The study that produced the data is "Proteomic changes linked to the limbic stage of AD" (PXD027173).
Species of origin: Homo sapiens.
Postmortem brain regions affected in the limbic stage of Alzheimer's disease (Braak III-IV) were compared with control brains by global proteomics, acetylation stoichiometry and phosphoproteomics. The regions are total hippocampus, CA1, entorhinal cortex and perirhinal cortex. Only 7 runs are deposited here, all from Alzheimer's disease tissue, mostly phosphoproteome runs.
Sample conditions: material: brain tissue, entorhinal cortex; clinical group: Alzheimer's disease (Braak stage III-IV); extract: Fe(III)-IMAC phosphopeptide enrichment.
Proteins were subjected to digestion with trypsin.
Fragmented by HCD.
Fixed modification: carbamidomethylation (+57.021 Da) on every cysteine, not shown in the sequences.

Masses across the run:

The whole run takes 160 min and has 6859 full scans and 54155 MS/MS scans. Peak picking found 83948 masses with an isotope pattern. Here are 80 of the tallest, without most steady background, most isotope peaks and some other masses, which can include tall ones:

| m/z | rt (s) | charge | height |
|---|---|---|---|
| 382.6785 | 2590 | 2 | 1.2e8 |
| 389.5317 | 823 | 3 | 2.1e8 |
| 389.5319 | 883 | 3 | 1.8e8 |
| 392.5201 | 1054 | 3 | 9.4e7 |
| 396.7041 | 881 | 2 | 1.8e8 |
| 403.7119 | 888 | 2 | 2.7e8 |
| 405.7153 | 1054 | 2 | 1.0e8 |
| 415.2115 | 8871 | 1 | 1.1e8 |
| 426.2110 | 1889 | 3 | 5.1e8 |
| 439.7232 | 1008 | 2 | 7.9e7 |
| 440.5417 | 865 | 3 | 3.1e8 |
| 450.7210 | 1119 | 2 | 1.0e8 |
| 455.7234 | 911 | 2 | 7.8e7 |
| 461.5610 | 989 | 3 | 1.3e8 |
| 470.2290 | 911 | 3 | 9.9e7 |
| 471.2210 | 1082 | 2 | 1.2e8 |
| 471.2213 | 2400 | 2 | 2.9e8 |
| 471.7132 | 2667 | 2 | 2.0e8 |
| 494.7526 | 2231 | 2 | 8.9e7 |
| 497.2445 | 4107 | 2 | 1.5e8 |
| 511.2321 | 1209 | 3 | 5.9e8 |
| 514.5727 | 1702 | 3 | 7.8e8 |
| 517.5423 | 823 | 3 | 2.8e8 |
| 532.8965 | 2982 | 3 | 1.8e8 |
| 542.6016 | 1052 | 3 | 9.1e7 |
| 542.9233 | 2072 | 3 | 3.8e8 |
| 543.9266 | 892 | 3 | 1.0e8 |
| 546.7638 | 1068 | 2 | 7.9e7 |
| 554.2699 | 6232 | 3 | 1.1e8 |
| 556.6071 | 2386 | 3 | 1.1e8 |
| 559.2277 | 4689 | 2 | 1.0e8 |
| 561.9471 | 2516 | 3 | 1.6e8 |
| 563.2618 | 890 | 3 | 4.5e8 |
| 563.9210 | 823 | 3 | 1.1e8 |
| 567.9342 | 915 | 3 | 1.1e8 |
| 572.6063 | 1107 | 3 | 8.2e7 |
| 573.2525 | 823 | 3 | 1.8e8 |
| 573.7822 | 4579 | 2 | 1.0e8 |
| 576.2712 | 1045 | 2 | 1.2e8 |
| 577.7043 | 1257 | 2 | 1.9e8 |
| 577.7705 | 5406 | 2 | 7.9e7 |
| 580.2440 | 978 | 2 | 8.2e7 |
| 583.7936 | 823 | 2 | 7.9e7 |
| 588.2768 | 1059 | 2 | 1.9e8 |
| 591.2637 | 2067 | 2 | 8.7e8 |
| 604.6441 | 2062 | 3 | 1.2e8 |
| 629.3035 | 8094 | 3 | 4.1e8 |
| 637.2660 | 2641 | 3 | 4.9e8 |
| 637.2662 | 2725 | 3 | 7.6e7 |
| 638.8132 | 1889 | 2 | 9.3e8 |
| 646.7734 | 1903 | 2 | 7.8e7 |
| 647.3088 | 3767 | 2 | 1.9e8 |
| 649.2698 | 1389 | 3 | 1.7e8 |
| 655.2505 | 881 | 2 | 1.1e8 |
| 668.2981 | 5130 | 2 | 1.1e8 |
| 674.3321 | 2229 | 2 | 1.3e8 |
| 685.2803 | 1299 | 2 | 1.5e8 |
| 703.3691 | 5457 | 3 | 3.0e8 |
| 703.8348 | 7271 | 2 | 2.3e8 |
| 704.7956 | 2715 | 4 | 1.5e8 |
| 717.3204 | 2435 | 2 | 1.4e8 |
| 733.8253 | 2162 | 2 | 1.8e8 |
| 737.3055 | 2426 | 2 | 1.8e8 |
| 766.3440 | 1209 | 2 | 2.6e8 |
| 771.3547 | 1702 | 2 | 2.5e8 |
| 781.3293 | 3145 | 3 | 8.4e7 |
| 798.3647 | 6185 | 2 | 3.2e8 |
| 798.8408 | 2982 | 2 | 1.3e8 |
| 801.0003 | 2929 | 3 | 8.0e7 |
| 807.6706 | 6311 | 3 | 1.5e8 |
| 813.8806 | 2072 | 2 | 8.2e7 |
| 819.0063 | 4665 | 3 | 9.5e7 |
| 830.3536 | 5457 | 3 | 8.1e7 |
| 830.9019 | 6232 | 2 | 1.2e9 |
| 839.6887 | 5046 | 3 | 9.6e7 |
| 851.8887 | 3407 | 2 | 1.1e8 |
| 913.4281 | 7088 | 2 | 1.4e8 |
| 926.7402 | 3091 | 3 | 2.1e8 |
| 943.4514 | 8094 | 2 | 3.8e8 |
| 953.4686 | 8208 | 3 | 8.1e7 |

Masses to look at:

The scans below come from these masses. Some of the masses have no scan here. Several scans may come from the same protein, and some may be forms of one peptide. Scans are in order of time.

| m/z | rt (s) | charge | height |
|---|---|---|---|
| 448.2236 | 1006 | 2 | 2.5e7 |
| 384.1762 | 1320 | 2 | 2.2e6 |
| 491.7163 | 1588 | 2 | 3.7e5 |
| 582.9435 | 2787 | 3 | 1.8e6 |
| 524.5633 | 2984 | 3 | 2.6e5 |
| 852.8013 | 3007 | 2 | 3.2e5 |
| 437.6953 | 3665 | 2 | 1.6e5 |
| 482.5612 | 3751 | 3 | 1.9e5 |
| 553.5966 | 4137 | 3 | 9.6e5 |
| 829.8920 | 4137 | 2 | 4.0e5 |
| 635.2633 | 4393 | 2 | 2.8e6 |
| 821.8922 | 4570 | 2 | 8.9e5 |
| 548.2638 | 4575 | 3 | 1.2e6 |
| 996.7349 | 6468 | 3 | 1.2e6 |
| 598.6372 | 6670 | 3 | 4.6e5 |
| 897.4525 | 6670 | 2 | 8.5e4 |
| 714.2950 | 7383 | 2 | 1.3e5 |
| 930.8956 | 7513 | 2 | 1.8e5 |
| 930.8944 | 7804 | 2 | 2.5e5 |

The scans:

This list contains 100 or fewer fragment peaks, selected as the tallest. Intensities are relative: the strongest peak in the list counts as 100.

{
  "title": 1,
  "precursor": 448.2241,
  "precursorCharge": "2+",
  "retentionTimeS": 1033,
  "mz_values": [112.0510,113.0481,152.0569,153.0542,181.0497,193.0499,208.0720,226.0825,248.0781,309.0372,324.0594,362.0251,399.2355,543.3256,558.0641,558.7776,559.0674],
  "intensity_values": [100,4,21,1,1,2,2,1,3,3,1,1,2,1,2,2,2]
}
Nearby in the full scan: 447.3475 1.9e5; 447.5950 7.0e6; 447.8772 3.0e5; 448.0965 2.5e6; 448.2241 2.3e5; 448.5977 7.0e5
Peak identities:
399.2355	prec-H3PO4++
543.3256	y5+
Proposed peptide: KGS(+79.97)PGLTR
Confidence in the match: low
Protein: PEX5-related protein (PEX5L, Q8IYB4), if the peptide is right

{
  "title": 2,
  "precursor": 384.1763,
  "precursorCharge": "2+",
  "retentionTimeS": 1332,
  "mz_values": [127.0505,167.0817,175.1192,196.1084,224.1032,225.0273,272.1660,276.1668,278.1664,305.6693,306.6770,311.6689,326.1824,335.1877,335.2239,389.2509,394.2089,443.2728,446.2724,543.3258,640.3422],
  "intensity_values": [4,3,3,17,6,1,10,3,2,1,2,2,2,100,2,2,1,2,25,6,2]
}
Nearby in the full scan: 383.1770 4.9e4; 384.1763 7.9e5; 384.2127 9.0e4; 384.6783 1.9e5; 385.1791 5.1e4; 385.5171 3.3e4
Peak identities:
127.0505	b2-H3PO4+
175.1192	y1+
224.1032	b3-H3PO4+
225.0273	b2+
272.1660	y5++
276.1668	y2+
306.6770	y6-H3PO4++
335.1877	prec-H3PO4++
389.2509	y3+
394.2089	b5-H3PO4+
446.2724	y4+
543.3258	y5+
Proposed peptide: GS(+79.97)PGLTR
Confidence in the match: high
Protein: PEX5-related protein (PEX5L, Q8IYB4)

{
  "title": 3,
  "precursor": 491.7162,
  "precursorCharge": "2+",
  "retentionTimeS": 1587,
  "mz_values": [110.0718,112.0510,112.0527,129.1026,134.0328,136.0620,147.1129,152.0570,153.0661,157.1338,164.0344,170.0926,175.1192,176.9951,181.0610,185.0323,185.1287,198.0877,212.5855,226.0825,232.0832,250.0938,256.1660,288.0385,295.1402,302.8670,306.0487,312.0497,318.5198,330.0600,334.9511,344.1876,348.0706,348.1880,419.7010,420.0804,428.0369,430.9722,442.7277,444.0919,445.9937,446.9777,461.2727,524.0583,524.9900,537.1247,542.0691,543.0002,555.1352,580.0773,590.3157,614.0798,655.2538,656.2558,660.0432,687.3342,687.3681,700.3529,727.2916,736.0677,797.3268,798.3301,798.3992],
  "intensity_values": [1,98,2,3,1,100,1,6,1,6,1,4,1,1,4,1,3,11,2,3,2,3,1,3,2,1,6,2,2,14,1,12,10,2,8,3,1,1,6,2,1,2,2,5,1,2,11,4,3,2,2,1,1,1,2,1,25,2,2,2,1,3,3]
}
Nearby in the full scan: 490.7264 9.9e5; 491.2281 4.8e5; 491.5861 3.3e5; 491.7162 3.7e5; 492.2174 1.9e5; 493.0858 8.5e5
Peak identities:
129.1026	y1-H2O+
147.1129	y1+
198.0877	b2-H3PO4+
295.1402	b3-H3PO4+
344.1876	y7++
348.1880	y4+
442.7277	prec-H3PO4++
461.2727	y5+
590.3157	y6+
687.3681	y7+
798.3992	y8-NH3+
Proposed peptide: S(+79.97)QPELSGGK
Confidence in the match: high
Protein: PEX5-related protein (PEX5L, Q8IYB4)

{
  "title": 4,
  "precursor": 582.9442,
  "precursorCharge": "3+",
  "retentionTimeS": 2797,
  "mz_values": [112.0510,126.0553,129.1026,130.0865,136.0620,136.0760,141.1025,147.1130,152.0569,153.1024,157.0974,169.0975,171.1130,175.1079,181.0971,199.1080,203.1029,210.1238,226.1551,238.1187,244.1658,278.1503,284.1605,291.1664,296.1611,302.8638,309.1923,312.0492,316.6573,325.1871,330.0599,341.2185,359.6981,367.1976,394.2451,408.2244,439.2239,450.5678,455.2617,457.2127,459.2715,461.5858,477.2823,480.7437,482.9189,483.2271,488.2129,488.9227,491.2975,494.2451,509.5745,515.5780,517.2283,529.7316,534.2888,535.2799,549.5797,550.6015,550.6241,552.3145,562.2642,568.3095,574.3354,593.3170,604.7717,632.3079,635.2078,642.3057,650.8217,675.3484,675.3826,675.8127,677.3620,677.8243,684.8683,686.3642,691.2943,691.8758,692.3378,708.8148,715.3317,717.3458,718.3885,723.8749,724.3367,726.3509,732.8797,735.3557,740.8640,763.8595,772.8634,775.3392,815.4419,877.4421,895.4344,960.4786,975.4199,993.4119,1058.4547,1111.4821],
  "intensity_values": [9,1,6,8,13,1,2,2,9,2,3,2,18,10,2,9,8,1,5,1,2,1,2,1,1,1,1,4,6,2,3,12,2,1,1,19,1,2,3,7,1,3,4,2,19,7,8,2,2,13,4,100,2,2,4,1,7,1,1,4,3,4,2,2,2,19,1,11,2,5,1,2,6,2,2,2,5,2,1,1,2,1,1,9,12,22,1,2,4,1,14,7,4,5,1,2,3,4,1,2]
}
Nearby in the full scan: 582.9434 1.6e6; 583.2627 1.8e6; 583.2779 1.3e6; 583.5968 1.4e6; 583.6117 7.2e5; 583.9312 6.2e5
Peak identities:
129.1026	y1-H2O+
130.0865	y1-NH3+
147.1130	y1+
175.1079	a2+
203.1029	b2+
278.1503	internal TPP-H2O
291.1664	y3+
296.1611	internal TPP
316.6573	y6++
455.2617	internal PTQK
483.2271	y13+++
515.5780	y14+++
552.3145	internal PPTQK
568.3095	y6-CH4SO+
632.3079	y6+
675.3484	y13-H3PO4++
675.8127	y12++
692.3378	y13-CH4SO++
715.3317	y13-H2O++
723.8749	y14-H3PO4++
724.3367	y13++
740.8640	y14-CH4SO++
763.8595	y14-H2O++
772.8634	y14++
895.4344	y9-H3PO4+
993.4119	y9+
Proposed peptide: TTPPTQKPPS(+79.97)PPM(+15.99)SGK
Confidence in the match: fairly high
Protein: Abl interactor 2 (ABI2, Q9NYB9)

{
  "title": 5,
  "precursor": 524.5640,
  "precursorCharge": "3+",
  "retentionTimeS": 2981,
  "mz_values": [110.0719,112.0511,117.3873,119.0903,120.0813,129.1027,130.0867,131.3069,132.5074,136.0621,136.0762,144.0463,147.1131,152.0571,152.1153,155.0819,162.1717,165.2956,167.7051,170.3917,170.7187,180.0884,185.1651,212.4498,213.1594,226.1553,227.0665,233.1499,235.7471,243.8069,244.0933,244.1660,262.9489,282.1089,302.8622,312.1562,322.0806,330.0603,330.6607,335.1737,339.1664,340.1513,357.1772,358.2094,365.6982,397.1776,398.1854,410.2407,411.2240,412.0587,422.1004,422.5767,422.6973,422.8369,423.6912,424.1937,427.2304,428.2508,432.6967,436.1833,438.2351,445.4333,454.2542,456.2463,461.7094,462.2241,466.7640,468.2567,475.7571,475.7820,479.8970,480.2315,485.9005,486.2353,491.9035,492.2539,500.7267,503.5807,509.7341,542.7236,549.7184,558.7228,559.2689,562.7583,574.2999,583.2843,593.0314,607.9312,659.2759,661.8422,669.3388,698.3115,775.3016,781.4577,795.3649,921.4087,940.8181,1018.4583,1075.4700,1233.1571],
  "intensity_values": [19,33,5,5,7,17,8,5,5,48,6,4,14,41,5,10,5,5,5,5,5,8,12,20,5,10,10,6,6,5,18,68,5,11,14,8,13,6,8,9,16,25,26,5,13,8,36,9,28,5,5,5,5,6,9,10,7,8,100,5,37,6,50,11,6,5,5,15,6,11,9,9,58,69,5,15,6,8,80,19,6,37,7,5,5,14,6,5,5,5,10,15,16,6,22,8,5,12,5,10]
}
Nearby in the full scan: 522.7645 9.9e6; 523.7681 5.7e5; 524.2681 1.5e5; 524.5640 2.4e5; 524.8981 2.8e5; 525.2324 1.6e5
Peak identities:
110.0719	imm H
129.1027	y1-H2O+
130.0867	y1-NH3+
147.1131	y1+
155.0819	internal PG
185.1651	internal LV-CO
213.1594	internal LV
226.1553	y2-H2O+
227.0665	b2-NH3+
244.0933	b2+
244.1660	y2+
322.0806	internal PGS(+79.97)
339.1664	b3-H2O+
340.1513	b3-NH3+
357.1772	b3+
398.1854	y7++
428.2508	a4+
432.6967	y8-H3PO4++
438.2351	b4-H2O+
456.2463	b4+
468.2567	y4+
491.9035	prec-H3PO4+++
509.7341	y10-H3PO4++
549.7184	y10-H2O++
558.7228	y10++
559.2689	y11-H3PO4++
583.2843	y5+
698.3115	y6+
795.3649	y7+
921.4087	y9-H3PO4+
1018.4583	y10-H3PO4+
Proposed peptide: QDLVPGS(+79.97)PDDSHPK
Confidence in the match: high
Protein: Isoform 6 of Rho GTPase-activating protein 7 (DLC1, Q96QB1-6) (or a close relative)

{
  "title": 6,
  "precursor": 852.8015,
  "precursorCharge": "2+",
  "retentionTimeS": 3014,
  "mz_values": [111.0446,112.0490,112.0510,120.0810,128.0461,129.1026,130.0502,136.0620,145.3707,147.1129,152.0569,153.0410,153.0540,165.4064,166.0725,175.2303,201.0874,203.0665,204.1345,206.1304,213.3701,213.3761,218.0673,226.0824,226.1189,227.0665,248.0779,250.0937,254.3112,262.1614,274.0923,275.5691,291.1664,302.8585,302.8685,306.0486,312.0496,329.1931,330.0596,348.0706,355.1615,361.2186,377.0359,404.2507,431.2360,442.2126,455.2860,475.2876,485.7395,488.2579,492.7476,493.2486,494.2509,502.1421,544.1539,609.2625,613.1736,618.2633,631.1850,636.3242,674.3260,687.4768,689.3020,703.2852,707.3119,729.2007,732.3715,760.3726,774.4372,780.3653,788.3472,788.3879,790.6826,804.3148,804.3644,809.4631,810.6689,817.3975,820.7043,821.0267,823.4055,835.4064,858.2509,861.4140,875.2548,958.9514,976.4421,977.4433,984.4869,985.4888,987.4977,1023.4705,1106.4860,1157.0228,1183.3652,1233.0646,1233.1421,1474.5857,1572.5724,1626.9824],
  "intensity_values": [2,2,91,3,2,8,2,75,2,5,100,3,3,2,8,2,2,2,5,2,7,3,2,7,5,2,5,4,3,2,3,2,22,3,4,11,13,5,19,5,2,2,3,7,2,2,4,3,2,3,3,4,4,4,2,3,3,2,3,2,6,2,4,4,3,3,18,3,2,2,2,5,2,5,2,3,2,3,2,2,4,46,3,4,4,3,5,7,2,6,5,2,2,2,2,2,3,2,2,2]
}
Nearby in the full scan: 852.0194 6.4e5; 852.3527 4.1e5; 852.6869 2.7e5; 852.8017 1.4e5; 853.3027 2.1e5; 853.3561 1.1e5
Peak identities:
129.1026	y1-H2O+
147.1129	y1+
203.0665	b2+
204.1345	y2+
291.1664	y3+
404.2507	y4+
475.2876	y5+
502.1421	b5-H3PO4+
631.1850	b6-H3PO4+
732.3715	y7+
861.4140	y8+
875.2548	b8-H3PO4+
976.4421	y9+
977.4433	y9+ M+1
Proposed peptide: SDDS(+79.97)DEDEPCAISGK
Confidence in the match: fairly high
Protein: Isoform 6 of Rho GTPase-activating protein 7 (DLC1, Q96QB1-6) (or a close relative)

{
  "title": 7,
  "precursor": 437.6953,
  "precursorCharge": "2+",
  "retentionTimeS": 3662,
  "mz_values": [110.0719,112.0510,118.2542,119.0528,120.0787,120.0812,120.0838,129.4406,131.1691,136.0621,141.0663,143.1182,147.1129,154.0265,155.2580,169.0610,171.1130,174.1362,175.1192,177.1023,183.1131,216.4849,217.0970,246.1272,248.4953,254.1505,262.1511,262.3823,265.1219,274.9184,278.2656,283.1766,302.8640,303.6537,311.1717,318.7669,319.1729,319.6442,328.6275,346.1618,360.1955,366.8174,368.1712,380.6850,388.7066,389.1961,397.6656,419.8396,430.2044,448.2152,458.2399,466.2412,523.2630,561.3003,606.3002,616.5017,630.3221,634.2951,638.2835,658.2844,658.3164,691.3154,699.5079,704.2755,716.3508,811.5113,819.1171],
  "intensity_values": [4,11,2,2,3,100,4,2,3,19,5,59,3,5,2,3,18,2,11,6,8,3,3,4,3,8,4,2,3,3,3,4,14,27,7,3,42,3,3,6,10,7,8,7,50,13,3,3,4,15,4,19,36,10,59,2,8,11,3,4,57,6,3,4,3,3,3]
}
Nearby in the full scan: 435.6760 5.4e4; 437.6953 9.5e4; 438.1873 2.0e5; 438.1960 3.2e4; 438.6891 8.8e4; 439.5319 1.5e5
Peak identities:
120.0812	imm F
143.1182	a2+
171.1130	b2+
175.1192	y1+
254.1505	b3-H3PO4+
262.1511	y2+
303.6537	y6-H3PO4++
311.1717	b4-H3PO4+
319.1729	y3+
360.1955	y7-H3PO4++
388.7066	prec-H3PO4++
458.2399	b5-H3PO4+
466.2412	y4+
523.2630	y5+
606.3002	y6-H3PO4+
704.2755	y6+
Proposed peptide: GLT(+79.97)GFGSR
Confidence in the match: high
Protein: Keratin, type II cuticular Hb5 (KRT85, P78386) (or a close relative), a common contaminant

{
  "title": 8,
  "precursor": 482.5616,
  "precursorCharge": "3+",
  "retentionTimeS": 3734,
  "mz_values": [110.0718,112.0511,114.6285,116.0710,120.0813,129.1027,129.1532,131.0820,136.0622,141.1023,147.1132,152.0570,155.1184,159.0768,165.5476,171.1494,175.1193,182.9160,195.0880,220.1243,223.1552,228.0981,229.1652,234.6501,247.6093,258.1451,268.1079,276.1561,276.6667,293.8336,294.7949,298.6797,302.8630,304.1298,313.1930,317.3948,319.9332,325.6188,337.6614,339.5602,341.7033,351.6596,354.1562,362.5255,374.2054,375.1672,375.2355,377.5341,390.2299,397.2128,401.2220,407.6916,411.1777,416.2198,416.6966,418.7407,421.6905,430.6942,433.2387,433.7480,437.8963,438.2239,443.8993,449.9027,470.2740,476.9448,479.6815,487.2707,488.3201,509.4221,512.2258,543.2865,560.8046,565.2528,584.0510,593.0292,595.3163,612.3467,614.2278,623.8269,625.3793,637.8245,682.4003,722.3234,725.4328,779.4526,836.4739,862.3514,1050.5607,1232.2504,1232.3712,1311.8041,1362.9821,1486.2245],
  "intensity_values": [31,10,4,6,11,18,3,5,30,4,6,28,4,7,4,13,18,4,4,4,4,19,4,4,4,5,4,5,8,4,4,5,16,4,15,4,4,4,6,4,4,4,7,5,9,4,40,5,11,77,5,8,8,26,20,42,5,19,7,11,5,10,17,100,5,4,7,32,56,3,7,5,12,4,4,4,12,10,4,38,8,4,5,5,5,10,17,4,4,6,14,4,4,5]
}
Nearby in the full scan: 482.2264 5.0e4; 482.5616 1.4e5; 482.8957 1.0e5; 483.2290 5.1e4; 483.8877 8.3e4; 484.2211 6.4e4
Peak identities:
110.0718	imm H
120.0813	imm F
131.0820	a2+
159.0768	b2+
175.1193	y1+
195.0880	internal HG
228.0981	b3-H3PO4+
313.1930	y5++
341.7033	y6++
374.2054	y10+++
375.1672	b4-H3PO4+
375.2355	y3+
390.2299	y7++
418.7407	y8++
430.6942	b9-H3PO4++
449.9027	prec-H3PO4+++
479.6815	b9++
487.2707	y9++
488.3201	y4+
512.2258	b5-H3PO4+
560.8046	y10++
595.3163	y11-H3PO4++
623.8269	y12-H3PO4++
625.3793	y5+
682.4003	y6+
779.4526	y7+
836.4739	y8+
Proposed peptide: TGS(+79.97)FHGPGHISLR
Confidence in the match: high
Protein: Isoform 6 of Rho GTPase-activating protein 7 (DLC1, Q96QB1-6) (or a close relative)

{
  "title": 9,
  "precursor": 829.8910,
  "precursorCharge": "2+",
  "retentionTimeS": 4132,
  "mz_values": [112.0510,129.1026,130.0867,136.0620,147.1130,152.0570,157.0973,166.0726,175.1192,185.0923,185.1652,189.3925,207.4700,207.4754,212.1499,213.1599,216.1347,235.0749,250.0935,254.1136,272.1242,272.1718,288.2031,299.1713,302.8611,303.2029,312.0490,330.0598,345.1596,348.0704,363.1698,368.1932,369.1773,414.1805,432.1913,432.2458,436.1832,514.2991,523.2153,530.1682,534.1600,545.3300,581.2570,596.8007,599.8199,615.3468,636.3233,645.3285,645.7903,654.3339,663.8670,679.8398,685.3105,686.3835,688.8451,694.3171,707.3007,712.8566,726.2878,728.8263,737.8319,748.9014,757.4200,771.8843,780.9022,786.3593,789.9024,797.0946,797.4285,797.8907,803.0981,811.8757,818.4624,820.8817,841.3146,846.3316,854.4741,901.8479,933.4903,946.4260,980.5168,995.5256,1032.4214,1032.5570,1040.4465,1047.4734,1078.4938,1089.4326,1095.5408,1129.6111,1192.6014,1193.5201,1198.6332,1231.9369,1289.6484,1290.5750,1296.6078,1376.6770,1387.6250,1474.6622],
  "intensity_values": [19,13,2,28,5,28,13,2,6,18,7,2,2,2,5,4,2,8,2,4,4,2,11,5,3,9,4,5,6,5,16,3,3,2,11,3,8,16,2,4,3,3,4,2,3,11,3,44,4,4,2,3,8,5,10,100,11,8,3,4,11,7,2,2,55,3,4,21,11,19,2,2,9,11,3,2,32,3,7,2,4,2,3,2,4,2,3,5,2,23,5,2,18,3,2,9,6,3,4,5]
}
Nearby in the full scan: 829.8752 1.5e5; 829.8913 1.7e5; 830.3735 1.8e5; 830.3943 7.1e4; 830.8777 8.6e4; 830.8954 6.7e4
Peak identities:
129.1026	y1-H2O+
130.0867	y1-NH3+
147.1130	y1+
235.0749	b2+
299.1713	b3-CH4SO+
303.2029	y3+
345.1596	b3-H2O+
363.1698	b3+
432.1913	b4-H3PO4+
432.2458	y4+
530.1682	b4+
545.3300	y5+
599.8199	y12-H3PO4++
663.8670	y13-H3PO4++
707.3007	b13++
712.8566	y13++
726.2878	b6+
780.9022	prec-H3PO4++
797.8907	prec-CH4SO++
818.4624	y8+
820.8817	prec-H2O++
841.3146	b7+
933.4903	y9+
1032.5570	y10+
1129.6111	y11+
1198.6332	y12-H3PO4+
1296.6078	y12+
Proposed peptide: M(+15.99)SKS(+79.97)PVDSSVLEGVK
Confidence in the match: high
Protein: PEX5-related protein (PEX5L, Q8IYB4)

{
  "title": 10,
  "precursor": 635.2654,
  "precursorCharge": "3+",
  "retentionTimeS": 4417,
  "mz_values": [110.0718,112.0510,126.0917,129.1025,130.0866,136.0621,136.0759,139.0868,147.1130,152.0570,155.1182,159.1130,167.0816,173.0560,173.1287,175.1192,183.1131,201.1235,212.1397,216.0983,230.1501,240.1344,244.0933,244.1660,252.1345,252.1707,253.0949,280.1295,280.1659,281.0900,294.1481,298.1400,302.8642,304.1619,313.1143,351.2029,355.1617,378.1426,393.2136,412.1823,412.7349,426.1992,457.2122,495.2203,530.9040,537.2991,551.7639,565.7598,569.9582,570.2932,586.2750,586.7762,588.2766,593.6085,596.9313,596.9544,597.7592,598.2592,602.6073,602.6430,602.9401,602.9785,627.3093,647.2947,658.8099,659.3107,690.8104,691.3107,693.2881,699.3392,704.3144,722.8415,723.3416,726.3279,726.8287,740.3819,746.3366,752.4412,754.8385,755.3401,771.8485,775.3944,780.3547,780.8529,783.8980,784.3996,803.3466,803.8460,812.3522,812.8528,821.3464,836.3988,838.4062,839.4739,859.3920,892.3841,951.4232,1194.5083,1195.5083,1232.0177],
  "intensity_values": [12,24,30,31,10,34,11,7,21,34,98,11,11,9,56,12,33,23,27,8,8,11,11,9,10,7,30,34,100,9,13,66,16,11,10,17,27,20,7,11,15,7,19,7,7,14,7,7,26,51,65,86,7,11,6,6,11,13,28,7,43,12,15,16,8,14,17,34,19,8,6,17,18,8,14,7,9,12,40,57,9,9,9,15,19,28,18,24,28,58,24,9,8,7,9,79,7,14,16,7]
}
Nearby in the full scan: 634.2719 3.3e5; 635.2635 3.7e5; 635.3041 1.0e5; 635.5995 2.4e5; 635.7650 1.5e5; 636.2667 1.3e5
Peak identities: no ion series assigned
Proposed peptide: unassigned

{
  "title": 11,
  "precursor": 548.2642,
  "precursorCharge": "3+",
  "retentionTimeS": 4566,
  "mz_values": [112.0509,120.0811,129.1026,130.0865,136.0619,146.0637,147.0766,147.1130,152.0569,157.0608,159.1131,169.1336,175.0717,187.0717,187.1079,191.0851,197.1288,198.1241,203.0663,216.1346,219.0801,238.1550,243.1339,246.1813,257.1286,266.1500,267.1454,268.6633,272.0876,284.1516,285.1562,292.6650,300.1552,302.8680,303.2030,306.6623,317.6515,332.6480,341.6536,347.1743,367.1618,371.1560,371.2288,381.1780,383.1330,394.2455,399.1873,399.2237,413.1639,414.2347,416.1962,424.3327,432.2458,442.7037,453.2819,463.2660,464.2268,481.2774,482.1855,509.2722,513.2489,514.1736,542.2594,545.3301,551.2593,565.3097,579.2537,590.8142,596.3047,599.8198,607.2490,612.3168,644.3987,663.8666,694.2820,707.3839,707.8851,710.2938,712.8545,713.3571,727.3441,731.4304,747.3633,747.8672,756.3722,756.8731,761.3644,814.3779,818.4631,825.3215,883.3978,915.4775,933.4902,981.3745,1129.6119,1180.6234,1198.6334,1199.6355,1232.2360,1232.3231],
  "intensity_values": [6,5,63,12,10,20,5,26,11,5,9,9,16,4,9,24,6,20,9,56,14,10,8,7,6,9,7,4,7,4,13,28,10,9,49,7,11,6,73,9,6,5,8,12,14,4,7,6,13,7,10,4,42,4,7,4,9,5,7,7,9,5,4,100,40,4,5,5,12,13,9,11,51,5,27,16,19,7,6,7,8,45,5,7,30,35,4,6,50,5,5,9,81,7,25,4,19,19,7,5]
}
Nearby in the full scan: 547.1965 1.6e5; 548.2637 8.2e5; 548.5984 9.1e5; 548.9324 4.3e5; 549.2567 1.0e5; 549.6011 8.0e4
Relative to scan 9, this peptide measures about 16.00 Da lighter. Shared peaks include that scan's y1+, y3+, y4+, y5+, y8+, y9+, y11+ and y13++. Shifted by that mass: scan 9's b2+ to 219.0801, b3+ to 347.1743, b4+ to 514.1736, b6+ to 710.2938, b7+ to 825.3215.
Peak identities:
129.1026	y1-H2O+
130.0865	y1-NH3+
147.0766	internal SS-CO
147.1130	y1+
157.0608	internal SS-H2O
159.1131	internal SV-CO
169.1336	internal PV-CO
175.0717	internal SS
187.0717	internal EG
187.1079	internal SV
191.0851	a2+
197.1288	internal PV
198.1241	internal SK-H2O
203.0663	internal DS
216.1346	internal SK
219.0801	b2+
243.1339	internal LE
246.1813	y2+
257.1286	b5-H3PO4++
300.1552	internal LEG
303.2030	y3+
306.6623	b6-H3PO4++
347.1743	b3+
383.1330	internal SKS(+79.97)
399.1873	internal PVDS
399.2237	internal VLEG
413.1639	b7++
414.2347	y4-H2O+
416.1962	b4-H3PO4+
432.2458	y4+
513.2489	b5-H3PO4+
514.1736	b4+
542.2594	prec-H2O+++
545.3301	y5+
565.3097	y11++
599.8198	y12-H3PO4++
612.3168	b6-H3PO4+
644.3987	y6+
663.8666	y13-H3PO4++
707.3839	y14-H3PO4++
707.8851	y14-H3PO4++ M+1
710.2938	b6+
712.8545	y13++
713.3571	y13++ M+1
727.3441	b7-H3PO4+
731.4304	y7+
747.3633	y14-H2O++
747.8672	y14-H2O++ M+1
756.3722	y14++
756.8731	y14++ M+1
814.3779	b8-H3PO4+
818.4631	y8+
825.3215	b7+
915.4775	y9-H2O+
933.4902	y9+
981.3745	b9-H2O+
1129.6119	y11+
1198.6334	y12-H3PO4+
1199.6355	y12-H3PO4+ M+1
Proposed peptide: MSKS(+79.97)PVDSSVLEGVK
Confidence in the match: high
Protein: PEX5-related protein (PEX5L, Q8IYB4)

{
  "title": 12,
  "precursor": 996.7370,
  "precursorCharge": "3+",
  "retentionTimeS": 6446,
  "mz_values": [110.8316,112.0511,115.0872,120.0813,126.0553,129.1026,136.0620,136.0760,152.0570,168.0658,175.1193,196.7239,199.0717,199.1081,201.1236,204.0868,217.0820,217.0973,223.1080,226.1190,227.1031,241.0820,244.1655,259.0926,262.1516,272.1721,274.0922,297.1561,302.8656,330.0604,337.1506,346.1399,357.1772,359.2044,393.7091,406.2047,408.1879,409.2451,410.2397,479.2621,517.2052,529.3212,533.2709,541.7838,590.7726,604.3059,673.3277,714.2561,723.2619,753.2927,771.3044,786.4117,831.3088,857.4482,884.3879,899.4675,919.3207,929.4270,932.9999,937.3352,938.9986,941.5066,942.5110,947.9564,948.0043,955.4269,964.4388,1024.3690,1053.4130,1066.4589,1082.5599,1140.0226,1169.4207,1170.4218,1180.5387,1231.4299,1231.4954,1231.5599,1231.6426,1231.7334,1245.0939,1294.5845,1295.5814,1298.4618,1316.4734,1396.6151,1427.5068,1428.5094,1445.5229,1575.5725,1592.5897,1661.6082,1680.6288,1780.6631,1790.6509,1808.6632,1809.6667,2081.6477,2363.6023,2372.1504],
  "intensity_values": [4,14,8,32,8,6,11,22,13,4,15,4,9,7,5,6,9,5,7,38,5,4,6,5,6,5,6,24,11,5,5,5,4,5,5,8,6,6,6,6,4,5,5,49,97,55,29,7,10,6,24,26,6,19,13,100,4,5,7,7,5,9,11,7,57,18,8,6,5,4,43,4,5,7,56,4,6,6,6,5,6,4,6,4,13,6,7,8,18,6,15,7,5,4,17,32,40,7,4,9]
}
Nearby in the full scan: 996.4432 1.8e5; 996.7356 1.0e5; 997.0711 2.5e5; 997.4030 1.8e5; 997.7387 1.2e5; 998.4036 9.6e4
Peak identities:
120.0813	imm F
136.0760	imm Y
175.1193	y1+
199.0717	b2-H2O+
199.1081	internal PT
217.0820	b2+
226.1190	internal PQ
227.1031	internal EP
241.0820	internal EE-H2O
259.0926	internal EE
262.1516	y2+
297.1561	internal PQA
393.7091	y8-H3PO4++
406.2047	y4+
410.2397	internal PQAL
517.2052	internal HSYE
541.7838	y11-H3PO4++
590.7726	y11++
604.3059	y6+
673.3277	y7-H3PO4+
714.2561	b12-H2O++
723.2619	b12++
753.2927	y7-H2O+
771.3044	y7+
786.4117	y8-H3PO4+
831.3088	b14-H2O++
857.4482	y9-H3PO4+
884.3879	y8+
919.3207	b8-H2O+
937.3352	b8+
955.4269	y9+
1024.3690	b9+
1066.4589	y10-NH3+
1082.5599	y11-H3PO4+
1169.4207	b10-H2O+
1170.4218	b10-H2O+ M+1
1180.5387	y11+
1298.4618	b11-H2O+
1316.4734	b11+
1396.6151	y13+
1427.5068	b12-H2O+
1428.5094	b12-H2O+ M+1
1445.5229	b12+
1592.5897	b13+
1661.6082	b14-H2O+
1780.6631	a15+
1790.6509	b15-H2O+
1808.6632	b15+
1809.6667	b15+ M+1
Proposed peptide: ESYSDSMHSYEEFSEPQALS(+79.97)PTGSSR
Confidence in the match: high
Protein: Protein unc-13 homolog A (UNC13A, Q9UPW8)

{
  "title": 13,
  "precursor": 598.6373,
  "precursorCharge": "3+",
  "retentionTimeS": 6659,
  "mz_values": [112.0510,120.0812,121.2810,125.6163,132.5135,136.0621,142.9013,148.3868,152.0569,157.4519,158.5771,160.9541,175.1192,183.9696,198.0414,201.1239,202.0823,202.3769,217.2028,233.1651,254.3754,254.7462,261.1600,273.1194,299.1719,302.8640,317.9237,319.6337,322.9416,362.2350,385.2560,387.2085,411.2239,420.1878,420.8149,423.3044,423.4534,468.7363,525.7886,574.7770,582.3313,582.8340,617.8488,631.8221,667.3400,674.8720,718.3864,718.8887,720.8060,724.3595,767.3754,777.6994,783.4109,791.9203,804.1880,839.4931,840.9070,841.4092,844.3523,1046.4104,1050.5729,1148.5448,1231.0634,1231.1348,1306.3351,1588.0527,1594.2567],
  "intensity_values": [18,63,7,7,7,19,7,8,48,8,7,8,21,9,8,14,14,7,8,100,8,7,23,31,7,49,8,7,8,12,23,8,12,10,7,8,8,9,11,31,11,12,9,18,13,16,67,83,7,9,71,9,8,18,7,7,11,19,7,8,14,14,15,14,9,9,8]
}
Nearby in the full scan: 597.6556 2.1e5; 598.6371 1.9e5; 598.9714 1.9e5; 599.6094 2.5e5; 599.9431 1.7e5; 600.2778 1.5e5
Peak identities:
120.0812	imm F
175.1192	y1+
202.0823	internal SN
233.1651	a2+
261.1600	b2+
273.1194	internal SNA
299.1719	internal NAL
362.2350	y6-H3PO4++
385.2560	y3+
411.2239	y6++
420.1878	internal FSNA
468.7363	y7++
525.7886	y9-H3PO4++
574.7770	y9++
582.3313	y10-H3PO4++
582.8340	y10-H3PO4++ M+1
617.8488	y11-H3PO4++
674.8720	y12-H3PO4++
718.3864	y13-H3PO4++
718.8887	y13-H3PO4++ M+1
767.3754	y13++
791.9203	y14-H3PO4++
840.9070	y14++
841.4092	b8-NH3+
1050.5729	y9-H3PO4+
1148.5448	y9+
Proposed peptide: IFSNALPDDLRS(+79.97)PIR
Confidence in the match: high
Protein: Nuclear receptor-binding protein 2 (NRBP2, Q9NSY0)

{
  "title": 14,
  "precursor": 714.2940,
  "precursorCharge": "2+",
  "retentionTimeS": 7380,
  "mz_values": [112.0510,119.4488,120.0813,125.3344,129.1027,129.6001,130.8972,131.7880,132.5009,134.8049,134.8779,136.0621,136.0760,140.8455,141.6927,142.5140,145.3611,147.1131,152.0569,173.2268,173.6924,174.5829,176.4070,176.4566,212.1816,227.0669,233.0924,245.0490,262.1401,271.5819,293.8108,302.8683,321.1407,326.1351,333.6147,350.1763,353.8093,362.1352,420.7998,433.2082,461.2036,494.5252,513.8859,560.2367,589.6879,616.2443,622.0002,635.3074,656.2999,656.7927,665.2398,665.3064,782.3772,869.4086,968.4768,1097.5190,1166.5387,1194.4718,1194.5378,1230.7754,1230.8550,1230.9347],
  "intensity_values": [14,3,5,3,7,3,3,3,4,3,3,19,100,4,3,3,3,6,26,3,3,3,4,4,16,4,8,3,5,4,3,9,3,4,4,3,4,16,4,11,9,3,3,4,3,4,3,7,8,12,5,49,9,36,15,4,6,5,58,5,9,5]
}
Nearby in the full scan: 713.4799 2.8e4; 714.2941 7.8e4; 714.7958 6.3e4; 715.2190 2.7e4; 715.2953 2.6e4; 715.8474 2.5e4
Peak identities:
120.0813	imm F
129.1027	y1-H2O+
136.0760	imm Y
147.1131	y1+
233.0924	b2-H3PO4+
262.1401	y2+
362.1352	b3-H3PO4+
461.2036	b4-H3PO4+
635.3074	y5+
665.3064	prec-H3PO4++
782.3772	y6+
869.4086	y7+
968.4768	y8+
1097.5190	y9+
1166.5387	y10-H3PO4+
Proposed peptide: YS(+79.97)EVSFMELDK
Confidence in the match: high
Protein: Nuclear receptor-binding protein 2 (NRBP2, Q9NSY0)

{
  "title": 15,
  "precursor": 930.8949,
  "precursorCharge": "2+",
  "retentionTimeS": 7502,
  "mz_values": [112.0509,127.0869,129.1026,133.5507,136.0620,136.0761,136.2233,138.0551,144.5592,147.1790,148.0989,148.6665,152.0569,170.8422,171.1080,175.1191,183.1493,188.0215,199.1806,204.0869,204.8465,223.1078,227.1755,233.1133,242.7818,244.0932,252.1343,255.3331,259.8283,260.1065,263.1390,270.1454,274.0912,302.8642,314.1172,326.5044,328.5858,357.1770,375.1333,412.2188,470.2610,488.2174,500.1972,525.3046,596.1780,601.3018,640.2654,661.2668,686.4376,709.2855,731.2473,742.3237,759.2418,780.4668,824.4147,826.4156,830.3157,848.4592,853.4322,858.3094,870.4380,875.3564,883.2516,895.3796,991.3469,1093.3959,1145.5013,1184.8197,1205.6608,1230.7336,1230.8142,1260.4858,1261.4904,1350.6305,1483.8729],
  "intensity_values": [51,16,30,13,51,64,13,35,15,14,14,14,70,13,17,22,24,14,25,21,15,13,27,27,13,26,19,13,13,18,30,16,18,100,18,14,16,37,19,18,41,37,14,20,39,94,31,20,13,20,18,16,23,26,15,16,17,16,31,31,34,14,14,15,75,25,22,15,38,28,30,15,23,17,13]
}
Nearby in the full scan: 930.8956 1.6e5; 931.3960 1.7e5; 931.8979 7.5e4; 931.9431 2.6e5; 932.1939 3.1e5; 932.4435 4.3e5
Peak identities:
136.0761	imm Y
199.1806	a2+
227.1755	b2+
233.1133	y2+
252.1343	internal PAT-H2O
270.1454	internal PAT
357.1770	internal LDQ
375.1333	internal DQM
470.2610	b4+
488.2174	internal LDQM
596.1780	internal PSS(+79.97)PM(+15.99)
601.3018	b5+
640.2654	y5+
709.2855	y6-H3PO4+
759.2418	internal PSS(+79.97)PM(+15.99)Y
870.4380	b8+
991.3469	y8+
1260.4858	y11+
1261.4904	y11+ M+1
Proposed peptide: ILDQMPATPSS(+79.97)PM(+15.99)YVD
Confidence in the match: fairly high
Could also be: ILDQMPATPS(+79.97)SPM(+15.99)YVD - very low
The peaks do not settle the modification site.
Protein: Dual specificity mitogen-activated protein kinase kinase 4 (MAP2K4, P45985)

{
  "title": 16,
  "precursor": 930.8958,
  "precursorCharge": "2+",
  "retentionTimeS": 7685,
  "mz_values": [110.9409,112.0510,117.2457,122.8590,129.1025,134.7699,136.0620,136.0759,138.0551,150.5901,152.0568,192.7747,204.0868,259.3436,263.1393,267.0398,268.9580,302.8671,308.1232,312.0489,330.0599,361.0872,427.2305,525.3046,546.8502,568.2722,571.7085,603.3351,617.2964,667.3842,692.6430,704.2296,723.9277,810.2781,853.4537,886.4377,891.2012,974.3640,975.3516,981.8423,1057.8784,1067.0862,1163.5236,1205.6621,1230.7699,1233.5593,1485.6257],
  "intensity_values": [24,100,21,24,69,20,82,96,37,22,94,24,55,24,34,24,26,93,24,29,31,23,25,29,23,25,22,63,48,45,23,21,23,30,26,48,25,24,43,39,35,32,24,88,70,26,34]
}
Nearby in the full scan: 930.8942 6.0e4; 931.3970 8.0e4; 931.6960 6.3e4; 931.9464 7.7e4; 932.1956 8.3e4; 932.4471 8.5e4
Peak identities:
136.0759	imm Y
617.2964	b5+
704.2296	y5+
886.4377	b8+
975.3516	y8+
Proposed peptide: ILDQM(+15.99)PATPSSPMY(+79.97)VD
Confidence in the match: low
Could also be: ILDQM(+15.99)PATPSS(+79.97)PMYVD - very low
The peaks do not settle the modification site.
Protein: Dual specificity mitogen-activated protein kinase kinase 4 (MAP2K4, P45985), if the peptide is right

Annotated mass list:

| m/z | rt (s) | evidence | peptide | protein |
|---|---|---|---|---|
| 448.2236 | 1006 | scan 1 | KGS(+79.97)PGLTR (uncertain) | PEX5L, if the peptide is right |
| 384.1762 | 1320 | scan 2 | GS(+79.97)PGLTR | PEX5L |
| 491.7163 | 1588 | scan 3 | S(+79.97)QPELSGGK | PEX5L |
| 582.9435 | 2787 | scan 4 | TTPPTQKPPS(+79.97)PPM(+15.99)SGK | ABI2 |
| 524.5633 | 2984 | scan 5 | QDLVPGS(+79.97)PDDSHPK | DLC1 (or a close relative) |
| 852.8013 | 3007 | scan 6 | SDDS(+79.97)DEDEPCAISGK | DLC1 (or a close relative) |
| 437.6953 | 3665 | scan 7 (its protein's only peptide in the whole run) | GLT(+79.97)GFGSR | KRT85 (or a close relative), a contaminant (rests on one peptide) |
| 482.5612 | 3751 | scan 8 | TGS(+79.97)FHGPGHISLR | DLC1 (or a close relative) |
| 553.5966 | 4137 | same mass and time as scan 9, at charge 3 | M(+15.99)SKS(+79.97)PVDSSVLEGVK | PEX5L |
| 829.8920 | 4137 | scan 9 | M(+15.99)SKS(+79.97)PVDSSVLEGVK | PEX5L |
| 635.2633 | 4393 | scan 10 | unlabelled | - |
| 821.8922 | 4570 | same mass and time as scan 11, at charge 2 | MSKS(+79.97)PVDSSVLEGVK | PEX5L |
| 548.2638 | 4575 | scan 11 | MSKS(+79.97)PVDSSVLEGVK | PEX5L |
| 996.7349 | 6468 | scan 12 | ESYSDSMHSYEEFSEPQALS(+79.97)PTGSSR | UNC13A |
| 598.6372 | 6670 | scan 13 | IFSNALPDDLRS(+79.97)PIR | NRBP2 |
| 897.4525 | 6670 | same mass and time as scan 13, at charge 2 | IFSNALPDDLRS(+79.97)PIR | NRBP2 |
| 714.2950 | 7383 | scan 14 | YS(+79.97)EVSFMELDK | NRBP2 |
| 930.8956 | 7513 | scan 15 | ILDQMPATPSS(+79.97)PM(+15.99)YVD (site uncertain) | MAP2K4 |
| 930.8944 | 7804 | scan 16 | ILDQM(+15.99)PATPSSPMY(+79.97)VD (only a guess) | MAP2K4, if the peptide is right |

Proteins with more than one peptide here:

- Scans 2, 3, 9 and 11: 3 peptides of PEX5-related protein (PEX5L, Q8IYB4). These scans cover residues 216-224, 436-442 and 444-458 of its 626 residues. Scan 1 may belong here too.
- Scans 5, 6 and 8: 3 peptides of Isoform 6 of Rho GTPase-activating protein 7 (DLC1, Q96QB1-6). These scans cover residues 120-134, 157-170 and 437-449 of its 1125 residues. Each could also come from a close relative.
- Scans 13 and 14: 2 peptides of Nuclear receptor-binding protein 2 (NRBP2, Q9NSY0). These scans cover residues 198-212 and 360-370 of its 501 residues.